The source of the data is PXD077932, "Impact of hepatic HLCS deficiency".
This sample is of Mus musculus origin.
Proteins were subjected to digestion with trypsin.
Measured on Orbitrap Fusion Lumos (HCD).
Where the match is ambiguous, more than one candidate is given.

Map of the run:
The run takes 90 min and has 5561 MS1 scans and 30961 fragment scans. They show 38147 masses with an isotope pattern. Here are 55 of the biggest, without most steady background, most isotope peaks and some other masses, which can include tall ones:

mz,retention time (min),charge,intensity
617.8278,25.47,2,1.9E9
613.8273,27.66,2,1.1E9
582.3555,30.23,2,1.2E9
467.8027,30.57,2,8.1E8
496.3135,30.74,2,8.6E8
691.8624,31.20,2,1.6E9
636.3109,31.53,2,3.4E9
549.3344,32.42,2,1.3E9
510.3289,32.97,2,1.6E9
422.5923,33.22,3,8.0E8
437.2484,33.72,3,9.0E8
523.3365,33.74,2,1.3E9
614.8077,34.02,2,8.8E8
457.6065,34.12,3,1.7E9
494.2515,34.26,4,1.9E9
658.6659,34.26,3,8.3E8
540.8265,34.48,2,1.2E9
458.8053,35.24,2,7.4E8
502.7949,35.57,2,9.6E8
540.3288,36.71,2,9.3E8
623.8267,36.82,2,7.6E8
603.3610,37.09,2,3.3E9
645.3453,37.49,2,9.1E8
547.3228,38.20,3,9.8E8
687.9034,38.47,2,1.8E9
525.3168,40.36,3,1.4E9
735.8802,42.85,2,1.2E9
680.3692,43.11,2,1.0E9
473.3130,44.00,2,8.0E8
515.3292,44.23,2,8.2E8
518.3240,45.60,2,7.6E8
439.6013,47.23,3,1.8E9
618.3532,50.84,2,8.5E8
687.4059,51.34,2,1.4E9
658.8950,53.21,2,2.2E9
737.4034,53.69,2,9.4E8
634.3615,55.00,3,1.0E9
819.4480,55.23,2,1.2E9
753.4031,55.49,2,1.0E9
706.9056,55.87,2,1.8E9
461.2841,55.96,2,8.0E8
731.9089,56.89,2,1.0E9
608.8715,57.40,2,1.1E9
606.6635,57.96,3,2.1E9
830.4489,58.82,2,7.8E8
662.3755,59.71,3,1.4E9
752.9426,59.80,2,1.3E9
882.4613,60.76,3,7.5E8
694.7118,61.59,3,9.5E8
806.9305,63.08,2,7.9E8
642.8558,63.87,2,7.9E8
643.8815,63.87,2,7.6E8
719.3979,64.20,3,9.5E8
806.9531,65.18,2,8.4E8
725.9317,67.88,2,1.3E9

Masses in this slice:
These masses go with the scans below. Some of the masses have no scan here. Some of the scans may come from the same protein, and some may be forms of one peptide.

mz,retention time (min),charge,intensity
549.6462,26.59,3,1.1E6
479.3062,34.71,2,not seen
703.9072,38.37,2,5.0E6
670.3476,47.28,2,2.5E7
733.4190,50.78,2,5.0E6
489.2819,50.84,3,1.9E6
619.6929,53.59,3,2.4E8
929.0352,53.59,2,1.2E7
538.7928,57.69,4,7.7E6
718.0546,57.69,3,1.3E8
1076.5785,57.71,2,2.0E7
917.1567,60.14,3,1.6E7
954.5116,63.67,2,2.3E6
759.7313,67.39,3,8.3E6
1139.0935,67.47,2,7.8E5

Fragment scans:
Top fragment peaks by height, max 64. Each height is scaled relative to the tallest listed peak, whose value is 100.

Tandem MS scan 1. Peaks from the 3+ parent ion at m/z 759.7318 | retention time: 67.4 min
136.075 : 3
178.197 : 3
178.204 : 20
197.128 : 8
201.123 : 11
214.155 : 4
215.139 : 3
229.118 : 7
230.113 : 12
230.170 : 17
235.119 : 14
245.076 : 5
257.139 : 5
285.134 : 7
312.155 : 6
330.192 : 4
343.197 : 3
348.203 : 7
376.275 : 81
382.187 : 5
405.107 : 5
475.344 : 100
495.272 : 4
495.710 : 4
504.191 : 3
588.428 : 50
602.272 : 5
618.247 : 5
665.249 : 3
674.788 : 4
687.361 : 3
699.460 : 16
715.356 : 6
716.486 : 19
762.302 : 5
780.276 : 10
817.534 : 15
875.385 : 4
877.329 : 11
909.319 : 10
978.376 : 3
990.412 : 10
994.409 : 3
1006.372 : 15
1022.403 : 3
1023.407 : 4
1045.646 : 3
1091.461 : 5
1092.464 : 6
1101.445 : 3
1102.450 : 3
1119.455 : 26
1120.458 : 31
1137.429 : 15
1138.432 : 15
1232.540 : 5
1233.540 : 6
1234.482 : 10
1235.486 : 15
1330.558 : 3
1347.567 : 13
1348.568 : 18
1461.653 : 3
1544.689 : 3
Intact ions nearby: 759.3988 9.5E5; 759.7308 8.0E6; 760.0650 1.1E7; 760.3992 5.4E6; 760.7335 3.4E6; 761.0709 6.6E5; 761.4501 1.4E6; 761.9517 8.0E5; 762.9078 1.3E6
Peak assignments:
| m/z | ion |
|---|---|
| 136.075 | imm(Y) |
| 197.128 | int(LT-H2O) |
| 201.123 | int(ID-CO) |
| 215.139 | int(LT) |
| 229.118 | int(ID) |
| 230.113 | int(TQ) |
| 230.170 | cleaved tag |
| 235.119 | int(PH) |
| 245.076 | int(DE) |
| 257.139 | int(HF-CO) |
| 285.134 | int(HF) |
| 330.192 | b3-H2O |
| 343.197 | int(LTQ) |
| 348.203 | b3 |
| 376.275 | y1 |
| 382.187 | int(PHF) |
| 405.107 | int(C[Carbamidomethyl]DE) |
| 475.344 | y2 |
| 495.272 | b4 |
| 495.710 | b8++ |
| 588.428 | y3 |
| 602.272 | int(PHFGY) |
| 687.361 | a6 |
| 699.460 | y4-NH3 |
| 715.356 | b6 |
| 716.486 | y4 |
| 762.302 | int(PHFGYC[Carbamidomethyl]) |
| 817.534 | y5 |
| 875.385 | b7 |
| 990.412 | b8 |
| 1045.646 | y7 |
| 1091.461 | a9 |
| 1092.464 | a9 isotope |
| 1101.445 | b9-H2O |
| 1102.450 | b9-H2O isotope |
| 1119.455 | b9 |
| 1120.458 | b9 isotope |
| 1232.540 | b10 |
| 1233.540 | b10 isotope |
| 1347.567 | b11 |
| 1348.568 | b11 isotope |
Possible identities:
1. IPHFGYC[Carbamidomethyl]DEIDLTQLVK[TMT6plex] (near certain, 99%)
Protein: Lipoamide acyltransferase component of branched-chain alpha-keto acid dehydrogenase complex, mitochondrial (Dbt, P53395)

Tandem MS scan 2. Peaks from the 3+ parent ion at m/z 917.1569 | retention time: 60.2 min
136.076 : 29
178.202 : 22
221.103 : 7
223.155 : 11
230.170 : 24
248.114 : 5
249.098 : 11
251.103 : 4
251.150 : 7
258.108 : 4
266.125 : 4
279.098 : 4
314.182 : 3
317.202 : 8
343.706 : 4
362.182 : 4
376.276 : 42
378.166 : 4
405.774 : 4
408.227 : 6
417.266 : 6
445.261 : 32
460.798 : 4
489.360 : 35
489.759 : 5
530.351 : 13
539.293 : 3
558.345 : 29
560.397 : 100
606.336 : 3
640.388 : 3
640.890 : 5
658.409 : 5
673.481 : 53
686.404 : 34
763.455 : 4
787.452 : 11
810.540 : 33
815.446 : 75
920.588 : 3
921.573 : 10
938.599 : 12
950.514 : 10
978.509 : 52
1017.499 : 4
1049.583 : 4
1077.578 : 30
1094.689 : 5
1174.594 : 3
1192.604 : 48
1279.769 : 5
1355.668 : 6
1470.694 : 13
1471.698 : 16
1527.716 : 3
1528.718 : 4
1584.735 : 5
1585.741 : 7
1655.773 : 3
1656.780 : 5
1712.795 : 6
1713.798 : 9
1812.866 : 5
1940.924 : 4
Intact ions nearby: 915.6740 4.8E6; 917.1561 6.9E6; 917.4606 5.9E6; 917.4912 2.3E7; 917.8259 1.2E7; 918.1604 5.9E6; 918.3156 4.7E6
Peak assignments:
| m/z | ion |
|---|---|
| 136.076 | imm(Y) |
| 223.155 | int(HI-CO) |
| 230.170 | cleaved tag |
| 251.103 | int(DY-CO) |
| 251.150 | int(HI) |
| 258.108 | int(QE) |
| 266.125 | int(QH) |
| 279.098 | int(DY) |
| 317.202 | b1 |
| 376.276 | y1 |
| 378.166 | int(YVD) |
| 405.774 | y5++ |
| 417.266 | a2 |
| 445.261 | b2 |
| 489.360 | y2 |
| 530.351 | a3 |
| 558.345 | b3 |
| 560.397 | y3 |
| 640.388 | y11++ |
| 640.890 | y11++ isotope |
| 658.409 | a4 |
| 673.481 | y4 |
| 686.404 | b4 |
| 787.452 | a5 |
| 810.540 | y5 |
| 815.446 | b5 |
| 921.573 | y6-NH3 |
| 938.599 | y6 |
| 950.514 | a6 |
| 978.509 | b6 |
| 1049.583 | a7 |
| 1077.578 | b7 |
| 1094.689 | y8 |
| 1174.594 | b8-H2O |
| 1192.604 | b8 |
| 1279.769 | y11 |
| 1355.668 | b9 |
| 1470.694 | b10 |
| 1471.698 | b10 isotope |
| 1527.716 | b11 |
| 1528.718 | b11 isotope |
| 1584.735 | b12 |
| 1585.741 | b12 isotope |
| 1655.773 | b13 |
| 1656.780 | b13 isotope |
| 1712.795 | b14 |
| 1713.798 | b14 isotope |
Possible identities:
1. [TMT6plex]-SQIQEYVDYN[Deamidated]GGAGVQHIALK[TMT6plex] (near certain, 99%)
Protein: 4-hydroxyphenylpyruvate dioxygenase (Hpd, P49429)

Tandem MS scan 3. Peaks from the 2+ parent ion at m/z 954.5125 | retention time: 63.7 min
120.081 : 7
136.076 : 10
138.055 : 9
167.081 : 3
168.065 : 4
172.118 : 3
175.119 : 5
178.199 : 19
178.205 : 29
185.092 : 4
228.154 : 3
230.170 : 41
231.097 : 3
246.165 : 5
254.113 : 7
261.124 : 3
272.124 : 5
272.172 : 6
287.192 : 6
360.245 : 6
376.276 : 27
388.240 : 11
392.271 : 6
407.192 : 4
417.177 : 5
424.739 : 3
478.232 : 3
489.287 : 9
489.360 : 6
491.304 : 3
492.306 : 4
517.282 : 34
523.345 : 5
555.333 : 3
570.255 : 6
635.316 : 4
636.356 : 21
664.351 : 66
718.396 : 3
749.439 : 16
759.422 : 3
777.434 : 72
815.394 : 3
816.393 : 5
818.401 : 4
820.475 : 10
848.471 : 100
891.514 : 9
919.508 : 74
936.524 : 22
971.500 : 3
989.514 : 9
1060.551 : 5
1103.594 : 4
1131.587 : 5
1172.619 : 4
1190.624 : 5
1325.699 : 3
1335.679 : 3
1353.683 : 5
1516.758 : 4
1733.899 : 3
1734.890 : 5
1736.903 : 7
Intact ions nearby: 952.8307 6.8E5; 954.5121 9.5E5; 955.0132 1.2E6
Peak assignments: nothing assigned
Possible identities: unassigned

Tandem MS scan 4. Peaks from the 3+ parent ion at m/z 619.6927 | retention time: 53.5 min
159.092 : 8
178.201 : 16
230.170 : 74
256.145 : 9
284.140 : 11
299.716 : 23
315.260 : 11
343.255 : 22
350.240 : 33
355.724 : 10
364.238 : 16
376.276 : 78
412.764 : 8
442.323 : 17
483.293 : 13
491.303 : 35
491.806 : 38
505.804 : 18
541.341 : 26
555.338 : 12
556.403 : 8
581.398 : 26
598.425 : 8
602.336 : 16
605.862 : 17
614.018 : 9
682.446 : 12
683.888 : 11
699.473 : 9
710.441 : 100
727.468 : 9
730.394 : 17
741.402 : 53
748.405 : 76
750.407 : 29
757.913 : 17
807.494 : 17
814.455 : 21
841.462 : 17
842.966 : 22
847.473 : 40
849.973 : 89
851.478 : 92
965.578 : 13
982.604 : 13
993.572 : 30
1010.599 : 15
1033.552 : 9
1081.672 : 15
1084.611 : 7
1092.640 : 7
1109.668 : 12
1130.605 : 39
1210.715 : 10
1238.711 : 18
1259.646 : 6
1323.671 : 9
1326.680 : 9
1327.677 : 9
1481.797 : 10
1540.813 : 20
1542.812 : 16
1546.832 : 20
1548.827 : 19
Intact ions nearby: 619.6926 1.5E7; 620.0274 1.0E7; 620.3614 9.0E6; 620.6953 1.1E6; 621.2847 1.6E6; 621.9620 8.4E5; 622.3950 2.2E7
Peak assignments:
| m/z | ion |
|---|---|
| 159.092 | imm(W) |
| 230.170 | cleaved tag |
| 256.145 | int(PW-CO) |
| 284.140 | int(PW) |
| 299.716 | b3++ |
| 315.260 | a1 |
| 343.255 | b1 |
| 355.724 | b4-NH3++ |
| 364.238 | b4++ |
| 376.276 | y1 |
| 412.764 | b5++ |
| 442.323 | b2 |
| 491.303 | y2 |
| 505.804 | b6++ |
| 555.338 | b7++ |
| 581.398 | b3-NH3 |
| 598.425 | b3 |
| 602.336 | y3-NH3 |
| 614.018 | precursor-NH3+++ |
| 683.888 | b9++ |
| 699.473 | a4 |
| 710.441 | b4-NH3 |
| 727.468 | b4 |
| 730.394 | y4-H2O |
| 741.402 | b10++ |
| 748.405 | y4 |
| 757.913 | y10++ |
| 807.494 | b5-NH3 |
| 847.473 | y5 |
| 982.604 | a6 |
| 993.572 | b6-NH3 |
| 1010.599 | b6 |
| 1033.552 | y6 |
| 1081.672 | a7 |
| 1092.640 | b7-NH3 |
| 1109.668 | b7 |
| 1130.605 | y7 |
| 1210.715 | a8 |
| 1238.711 | b8 |
| 1259.646 | y8 |
| 1481.797 | b10 |
Possible identities:
1. [TMT6plex]-IVREPWVEQDK[TMT6plex] (near certain, 99%)
Protein: 4-hydroxyphenylpyruvate dioxygenase (Hpd, P49429)

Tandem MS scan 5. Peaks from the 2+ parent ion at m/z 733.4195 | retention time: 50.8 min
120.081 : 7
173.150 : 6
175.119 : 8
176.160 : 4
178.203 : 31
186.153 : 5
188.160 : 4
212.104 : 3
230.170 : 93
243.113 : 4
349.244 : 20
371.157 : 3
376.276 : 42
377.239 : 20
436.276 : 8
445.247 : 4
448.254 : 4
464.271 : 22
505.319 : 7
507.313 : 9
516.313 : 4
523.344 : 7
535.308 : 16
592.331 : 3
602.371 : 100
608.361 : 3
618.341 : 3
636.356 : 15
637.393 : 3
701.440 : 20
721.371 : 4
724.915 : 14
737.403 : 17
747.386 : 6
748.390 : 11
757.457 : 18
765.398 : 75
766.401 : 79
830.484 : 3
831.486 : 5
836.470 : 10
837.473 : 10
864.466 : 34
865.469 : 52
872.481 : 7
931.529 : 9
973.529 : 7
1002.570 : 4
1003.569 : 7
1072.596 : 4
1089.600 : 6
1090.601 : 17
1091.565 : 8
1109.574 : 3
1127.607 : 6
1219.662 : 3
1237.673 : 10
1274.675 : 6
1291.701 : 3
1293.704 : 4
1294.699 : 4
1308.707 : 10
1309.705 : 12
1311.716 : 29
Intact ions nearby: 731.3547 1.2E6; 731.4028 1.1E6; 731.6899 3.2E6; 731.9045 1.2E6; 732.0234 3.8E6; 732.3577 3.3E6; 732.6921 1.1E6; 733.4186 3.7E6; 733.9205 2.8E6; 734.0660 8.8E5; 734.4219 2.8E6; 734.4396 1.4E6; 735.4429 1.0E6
Peak assignments:
| m/z | ion |
|---|---|
| 120.081 | imm(F) |
| 230.170 | cleaved tag |
| 349.244 | a1 |
| 376.276 | y1 |
| 377.239 | b1 |
| 436.276 | a2 |
| 464.271 | b2 |
| 505.319 | y2 |
| 507.313 | a3 |
| 535.308 | b3 |
| 602.371 | y3 |
| 608.361 | a4 |
| 618.341 | b4-H2O |
| 636.356 | b4 |
| 701.440 | y4 |
| 737.403 | a5 |
| 747.386 | b5-H2O |
| 765.398 | b5 |
| 830.484 | y5 |
| 836.470 | a6 |
| 837.473 | a6 isotope |
| 864.466 | b6 |
| 931.529 | y6 |
| 1002.570 | y7 |
| 1089.600 | y8 |
Possible identities:
1. [TMT6plex]-FSATEVPEK[TMT6plex] (near certain, 99%)
Protein: Complement component C9 (C9, P06683)

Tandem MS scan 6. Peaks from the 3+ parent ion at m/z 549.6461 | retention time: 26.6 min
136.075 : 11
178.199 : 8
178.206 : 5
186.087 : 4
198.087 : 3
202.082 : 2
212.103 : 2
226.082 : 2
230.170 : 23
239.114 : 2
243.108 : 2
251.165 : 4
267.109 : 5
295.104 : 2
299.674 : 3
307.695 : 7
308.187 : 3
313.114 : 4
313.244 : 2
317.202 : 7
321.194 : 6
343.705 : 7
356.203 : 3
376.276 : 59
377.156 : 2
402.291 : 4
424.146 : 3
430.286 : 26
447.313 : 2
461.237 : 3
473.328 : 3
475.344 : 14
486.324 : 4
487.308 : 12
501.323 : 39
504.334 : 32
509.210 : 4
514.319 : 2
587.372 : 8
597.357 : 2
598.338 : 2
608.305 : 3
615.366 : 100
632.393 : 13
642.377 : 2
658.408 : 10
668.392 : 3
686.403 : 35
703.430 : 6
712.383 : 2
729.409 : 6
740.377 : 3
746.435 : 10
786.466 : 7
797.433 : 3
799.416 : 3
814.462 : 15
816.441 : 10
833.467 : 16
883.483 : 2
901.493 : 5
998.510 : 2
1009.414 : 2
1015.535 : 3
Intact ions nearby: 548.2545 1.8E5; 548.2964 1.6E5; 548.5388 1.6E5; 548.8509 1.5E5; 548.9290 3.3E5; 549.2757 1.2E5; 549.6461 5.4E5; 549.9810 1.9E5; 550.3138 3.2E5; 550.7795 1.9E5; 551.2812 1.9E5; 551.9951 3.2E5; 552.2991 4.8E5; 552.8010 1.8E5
Peak assignments:
| m/z | ion |
|---|---|
| 186.087 | int(AN) |
| 202.082 | int(SN) |
| 230.170 | cleaved tag |
| 243.108 | int(NQ) |
| 308.187 | y3-NH3++ |
| 317.202 | b1 |
| 376.276 | y1 |
| 402.291 | a2 |
| 430.286 | b2 |
| 473.328 | a3 |
| 486.324 | y2-H2O |
| 487.308 | y2-NH3 |
| 501.323 | b3 |
| 504.334 | y2 |
| 587.372 | a4 |
| 597.357 | b4-H2O |
| 598.338 | b4-NH3 |
| 615.366 | b4 |
| 632.393 | y3 |
| 658.408 | a5 |
| 668.392 | b5-H2O |
| 686.403 | b5 |
| 729.409 | y4-NH3 |
| 746.435 | y4 |
| 786.466 | a6 |
| 797.433 | b6-NH3 |
| 814.462 | b6 |
| 816.441 | y5-NH3 |
| 833.467 | y5 |
| 883.483 | b7-H2O |
| 901.493 | b7 |
| 998.510 | b8-NH3 |
| 1015.535 | b8 |
Possible identities:
1. [TMT6plex]-SLANAQSNQQK[TMT6plex] (near certain, 99%)
Protein: GPN-loop GTPase 1 (Gpn1, Q8VCE2)

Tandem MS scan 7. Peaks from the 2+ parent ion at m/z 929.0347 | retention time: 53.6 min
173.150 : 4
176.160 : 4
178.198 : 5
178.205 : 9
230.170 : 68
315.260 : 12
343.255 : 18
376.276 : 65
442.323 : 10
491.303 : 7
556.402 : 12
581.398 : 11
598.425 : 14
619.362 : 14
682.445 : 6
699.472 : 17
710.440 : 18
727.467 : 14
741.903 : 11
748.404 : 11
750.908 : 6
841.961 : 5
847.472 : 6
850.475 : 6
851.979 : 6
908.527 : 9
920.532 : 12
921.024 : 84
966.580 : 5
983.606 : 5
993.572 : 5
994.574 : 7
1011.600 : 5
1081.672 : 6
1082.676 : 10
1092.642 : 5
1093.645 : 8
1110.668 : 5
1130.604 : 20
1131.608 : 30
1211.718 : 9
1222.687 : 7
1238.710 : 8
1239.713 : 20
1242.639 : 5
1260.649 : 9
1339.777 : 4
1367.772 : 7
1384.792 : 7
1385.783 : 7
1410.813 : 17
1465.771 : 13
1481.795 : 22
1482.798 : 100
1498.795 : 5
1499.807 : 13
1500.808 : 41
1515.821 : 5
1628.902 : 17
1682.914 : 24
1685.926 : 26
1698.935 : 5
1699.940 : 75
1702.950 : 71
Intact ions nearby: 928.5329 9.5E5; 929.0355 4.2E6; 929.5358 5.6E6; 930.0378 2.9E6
The same neutral mass as scan 4, at another charge and at about the same time. The peaks in common include scan 4's b4, b8, b10, y1, y2, y4, y5 and y7.
Peak assignments:
| m/z | ion |
|---|---|
| 230.170 | cleaved tag |
| 315.260 | a1 |
| 343.255 | b1 |
| 376.276 | y1 |
| 442.323 | b2 |
| 491.303 | y2 |
| 581.398 | b3-NH3 |
| 598.425 | b3 |
| 619.362 | y3 |
| 699.472 | a4 |
| 710.440 | b4-NH3 |
| 727.467 | b4 |
| 748.404 | y4 |
| 847.472 | y5 |
| 993.572 | b6-NH3 |
| 1092.642 | b7-NH3 |
| 1130.604 | y7 |
| 1238.710 | b8 |
| 1481.795 | b10 |
Possible identities:
1. [TMT6plex]-IVREPWVEQDK[TMT6plex] (near certain, 99%)
Protein: 4-hydroxyphenylpyruvate dioxygenase (Hpd, P49429)

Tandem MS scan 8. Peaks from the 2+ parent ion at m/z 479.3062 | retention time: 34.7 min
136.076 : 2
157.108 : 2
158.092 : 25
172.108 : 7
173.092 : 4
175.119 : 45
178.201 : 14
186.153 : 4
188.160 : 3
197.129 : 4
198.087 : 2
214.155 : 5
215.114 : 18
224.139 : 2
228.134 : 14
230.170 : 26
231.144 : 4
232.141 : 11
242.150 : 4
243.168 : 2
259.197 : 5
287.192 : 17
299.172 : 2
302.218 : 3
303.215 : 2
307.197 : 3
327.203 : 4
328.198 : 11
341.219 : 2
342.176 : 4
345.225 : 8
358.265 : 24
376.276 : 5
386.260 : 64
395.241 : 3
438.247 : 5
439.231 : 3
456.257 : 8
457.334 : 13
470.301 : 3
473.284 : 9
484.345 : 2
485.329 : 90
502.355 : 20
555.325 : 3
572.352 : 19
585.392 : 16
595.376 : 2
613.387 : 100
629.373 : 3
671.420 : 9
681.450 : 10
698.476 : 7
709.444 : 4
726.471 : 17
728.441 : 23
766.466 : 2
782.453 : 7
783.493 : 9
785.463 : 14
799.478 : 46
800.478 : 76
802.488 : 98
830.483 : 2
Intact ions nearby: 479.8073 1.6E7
Peak assignments:
| m/z | ion |
|---|---|
| 157.108 | y1-H2O |
| 158.092 | y1-NH3 |
| 175.119 | y1 |
| 214.155 | int(QL-CO) |
| 215.114 | y2-NH3 |
| 228.134 | int(VQ) |
| 230.170 | cleaved tag |
| 232.141 | y2 |
| 242.150 | int(QL) |
| 259.197 | a1 |
| 287.192 | b1 |
| 299.172 | int(QLG) |
| 327.203 | int(VVQ) |
| 328.198 | y3-NH3 |
| 341.219 | int(VQL) |
| 345.225 | y3 |
| 358.265 | a2 |
| 386.260 | b2 |
| 456.257 | y4-NH3 |
| 457.334 | a3 |
| 470.301 | precursor-H2O++ |
| 473.284 | y4 |
| 485.329 | b3 |
| 555.325 | y5-NH3 |
| 572.352 | y5 |
| 585.392 | a4 |
| 595.376 | b4-H2O |
| 613.387 | b4 |
| 671.420 | y6 |
| 698.476 | a5 |
| 709.444 | b5-NH3 |
| 726.471 | b5 |
| 766.466 | b6-NH3 |
| 783.493 | b6 |
Possible identities:
1. [TMT6plex]-GVVQLGR (near certain, 99%)
Protein: Complement component C9 (C9, P06683)

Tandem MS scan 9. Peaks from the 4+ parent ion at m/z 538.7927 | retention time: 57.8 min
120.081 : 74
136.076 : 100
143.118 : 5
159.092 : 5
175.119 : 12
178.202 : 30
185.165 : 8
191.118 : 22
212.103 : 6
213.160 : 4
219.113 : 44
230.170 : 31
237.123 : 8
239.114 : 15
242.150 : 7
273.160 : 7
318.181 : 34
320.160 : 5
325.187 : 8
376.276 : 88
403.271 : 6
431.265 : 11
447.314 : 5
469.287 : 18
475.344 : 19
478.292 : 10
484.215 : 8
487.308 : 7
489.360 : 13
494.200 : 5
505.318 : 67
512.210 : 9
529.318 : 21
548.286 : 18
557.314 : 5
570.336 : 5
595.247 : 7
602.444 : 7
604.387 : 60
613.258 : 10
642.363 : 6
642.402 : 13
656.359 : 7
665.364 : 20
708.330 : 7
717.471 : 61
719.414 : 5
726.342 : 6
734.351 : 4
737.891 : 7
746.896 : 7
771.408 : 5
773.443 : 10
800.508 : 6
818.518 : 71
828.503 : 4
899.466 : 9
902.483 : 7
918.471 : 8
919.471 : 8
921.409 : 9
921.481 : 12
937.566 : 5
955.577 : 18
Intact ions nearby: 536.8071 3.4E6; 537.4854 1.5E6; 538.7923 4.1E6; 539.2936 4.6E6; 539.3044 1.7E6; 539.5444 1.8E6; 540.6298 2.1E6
Peak assignments:
| m/z | ion |
|---|---|
| 120.081 | imm(F) |
| 136.076 | imm(Y) |
| 185.165 | int(VL-CO) |
| 191.118 | a2 |
| 213.160 | int(VL) |
| 219.113 | b2 |
| 230.170 | cleaved tag |
| 239.114 | int(TH) |
| 242.150 | int(LQ) |
| 318.181 | b3 |
| 376.276 | y1 |
| 403.271 | a4 |
| 431.265 | b4 |
| 469.287 | y6-H2O++ |
| 478.292 | y6++ |
| 487.308 | y2-H2O |
| 505.318 | y2 |
| 570.336 | y8-H2O++ |
| 604.387 | y3 |
| 642.363 | b6-H2O |
| 656.359 | y10-H2O++ |
| 665.364 | y10++ |
| 717.471 | y4 |
| 737.891 | y11-H2O++ |
| 746.896 | y11++ |
| 800.508 | y5-H2O |
| 818.518 | y5 |
| 937.566 | y6-H2O |
| 955.577 | y6 |
Possible identities:
1. FAVLQTYGDTTHTLVEK[TMT6plex] (near certain, 99%)
Protein: 4-hydroxyphenylpyruvate dioxygenase (Hpd, P49429)

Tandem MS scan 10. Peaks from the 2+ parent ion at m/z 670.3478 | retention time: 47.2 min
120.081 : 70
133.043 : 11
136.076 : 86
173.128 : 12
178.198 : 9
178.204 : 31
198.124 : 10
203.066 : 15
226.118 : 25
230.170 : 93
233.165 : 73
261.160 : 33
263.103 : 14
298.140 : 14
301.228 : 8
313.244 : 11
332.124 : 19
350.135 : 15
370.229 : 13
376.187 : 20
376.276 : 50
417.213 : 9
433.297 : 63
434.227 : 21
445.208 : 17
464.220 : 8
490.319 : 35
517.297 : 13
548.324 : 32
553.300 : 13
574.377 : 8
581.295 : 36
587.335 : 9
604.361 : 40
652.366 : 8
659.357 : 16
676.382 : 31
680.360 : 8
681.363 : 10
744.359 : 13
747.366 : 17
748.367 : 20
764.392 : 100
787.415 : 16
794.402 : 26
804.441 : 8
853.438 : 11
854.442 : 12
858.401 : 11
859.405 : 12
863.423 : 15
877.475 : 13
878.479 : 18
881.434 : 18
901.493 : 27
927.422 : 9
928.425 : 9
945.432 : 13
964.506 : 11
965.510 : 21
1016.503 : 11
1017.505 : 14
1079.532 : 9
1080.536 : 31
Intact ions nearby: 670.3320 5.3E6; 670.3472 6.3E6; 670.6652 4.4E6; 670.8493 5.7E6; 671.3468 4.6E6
Peak assignments:
| m/z | ion |
|---|---|
| 120.081 | imm(F) |
| 133.043 | imm(C(cam)) |
| 230.170 | cleaved tag |
| 233.165 | a2 |
| 261.160 | b2 |
| 332.124 | int(FDS-H2O) |
| 350.135 | int(FDS) |
| 376.187 | b3 |
| 376.276 | y1 |
| 445.208 | b4-H2O |
| 490.319 | y2 |
| 587.335 | y3-NH3 |
| 604.361 | y3 |
| 747.366 | y4-NH3 |
| 764.392 | y4 |
| 877.475 | y5 |
| 964.506 | y6 |
| 1079.532 | y7 |
Possible identities:
1. LFDSIC[Carbamidomethyl]NNK[TMT6plex] (near certain, 99%)
Protein: Guanine nucleotide-binding protein G(i) subunit alpha-2 (Gnai2, P08752) (or a close relative)

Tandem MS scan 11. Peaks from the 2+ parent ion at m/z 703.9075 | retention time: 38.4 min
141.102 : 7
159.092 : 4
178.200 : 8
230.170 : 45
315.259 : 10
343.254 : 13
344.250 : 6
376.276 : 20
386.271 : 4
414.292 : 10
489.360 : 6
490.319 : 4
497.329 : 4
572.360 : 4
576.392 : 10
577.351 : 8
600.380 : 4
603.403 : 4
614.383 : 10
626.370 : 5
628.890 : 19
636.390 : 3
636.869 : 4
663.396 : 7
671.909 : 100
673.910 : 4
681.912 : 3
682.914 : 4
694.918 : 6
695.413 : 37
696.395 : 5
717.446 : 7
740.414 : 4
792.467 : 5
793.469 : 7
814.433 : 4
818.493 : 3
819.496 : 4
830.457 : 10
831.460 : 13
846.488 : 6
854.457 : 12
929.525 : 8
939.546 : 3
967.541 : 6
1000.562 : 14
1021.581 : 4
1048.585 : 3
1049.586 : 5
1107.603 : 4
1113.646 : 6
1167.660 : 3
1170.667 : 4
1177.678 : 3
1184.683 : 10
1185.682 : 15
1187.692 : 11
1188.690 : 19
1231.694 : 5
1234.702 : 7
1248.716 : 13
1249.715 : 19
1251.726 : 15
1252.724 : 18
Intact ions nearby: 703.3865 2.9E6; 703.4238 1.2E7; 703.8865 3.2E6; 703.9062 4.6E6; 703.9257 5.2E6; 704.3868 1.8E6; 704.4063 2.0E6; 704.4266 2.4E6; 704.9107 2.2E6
Peak assignments:
| m/z | ion |
|---|---|
| 230.170 | cleaved tag |
| 315.259 | a1 |
| 343.254 | b1 |
| 376.276 | y1 |
| 414.292 | b2 |
| 489.360 | y2 |
| 497.329 | b3-CH4SO |
| 603.403 | y3 |
| 626.370 | b4-CH4SO |
| 671.909 | precursor-CH4SO++ |
| 717.446 | y4 |
| 740.414 | b5-CH4SO |
| 846.488 | y5 |
| 854.457 | b6-CH4SO |
| 929.525 | y6-CH4SO |
| 967.541 | b7-CH4SO |
| 1000.562 | y7-CH4SO |
Possible identities:
1. [TMT6plex]-LAM[Oxidation]ENNIK[TMT6plex] (very likely, 90%)
Protein: Lipoamide acyltransferase component of branched-chain alpha-keto acid dehydrogenase complex, mitochondrial (Dbt, P53395)
Likely also present: [TMT6plex]-RIDTDLSK[TMT6plex], 2+, precursor 703.42. Ions: y3 576.392, b3 614.383, y5 792.467, b5 830.457

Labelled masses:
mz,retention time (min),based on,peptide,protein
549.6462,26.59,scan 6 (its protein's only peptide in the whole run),[TMT6plex]-SLANAQSNQQK[TMT6plex],Gpn1 (rests on one peptide)
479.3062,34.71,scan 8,[TMT6plex]-GVVQLGR,C9
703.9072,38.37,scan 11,[TMT6plex]-LAM[Oxidation]ENNIK[TMT6plex],Dbt
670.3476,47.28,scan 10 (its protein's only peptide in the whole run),LFDSIC[Carbamidomethyl]NNK[TMT6plex],Gnai2 (or a close relative) (rests on one peptide)
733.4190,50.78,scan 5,[TMT6plex]-FSATEVPEK[TMT6plex],C9
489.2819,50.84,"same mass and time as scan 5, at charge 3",[TMT6plex]-FSATEVPEK[TMT6plex],C9
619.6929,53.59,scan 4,[TMT6plex]-IVREPWVEQDK[TMT6plex],Hpd
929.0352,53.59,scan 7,[TMT6plex]-IVREPWVEQDK[TMT6plex],Hpd
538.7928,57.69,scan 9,FAVLQTYGDTTHTLVEK[TMT6plex],Hpd
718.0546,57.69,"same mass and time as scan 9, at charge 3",FAVLQTYGDTTHTLVEK[TMT6plex],Hpd
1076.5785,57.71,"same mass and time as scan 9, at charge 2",FAVLQTYGDTTHTLVEK[TMT6plex],Hpd
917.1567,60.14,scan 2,[TMT6plex]-SQIQEYVDYN[Deamidated]GGAGVQHIALK[TMT6plex],Hpd
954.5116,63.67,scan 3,unassigned,-
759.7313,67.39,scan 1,IPHFGYC[Carbamidomethyl]DEIDLTQLVK[TMT6plex],Dbt
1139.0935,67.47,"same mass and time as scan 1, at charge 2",IPHFGYC[Carbamidomethyl]DEIDLTQLVK[TMT6plex],Dbt

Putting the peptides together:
- Scans 1 and 11: 2 peptides of Lipoamide acyltransferase component of branched-chain alpha-keto acid dehydrogenase complex, mitochondrial (Dbt, P53395). These scans cover residues 180-187 and 273-289 of its 482 residues.
- Scans 2, 4, 7 and 9: 3 peptides of 4-hydroxyphenylpyruvate dioxygenase (Hpd, P49429). These scans cover residues 117-127, 133-149 and 250-270 of its 393 residues.
- Scans 5 and 8: 2 peptides of Complement component C9 (C9, P06683). These scans cover residues 239-247 and 297-303 of its 548 residues.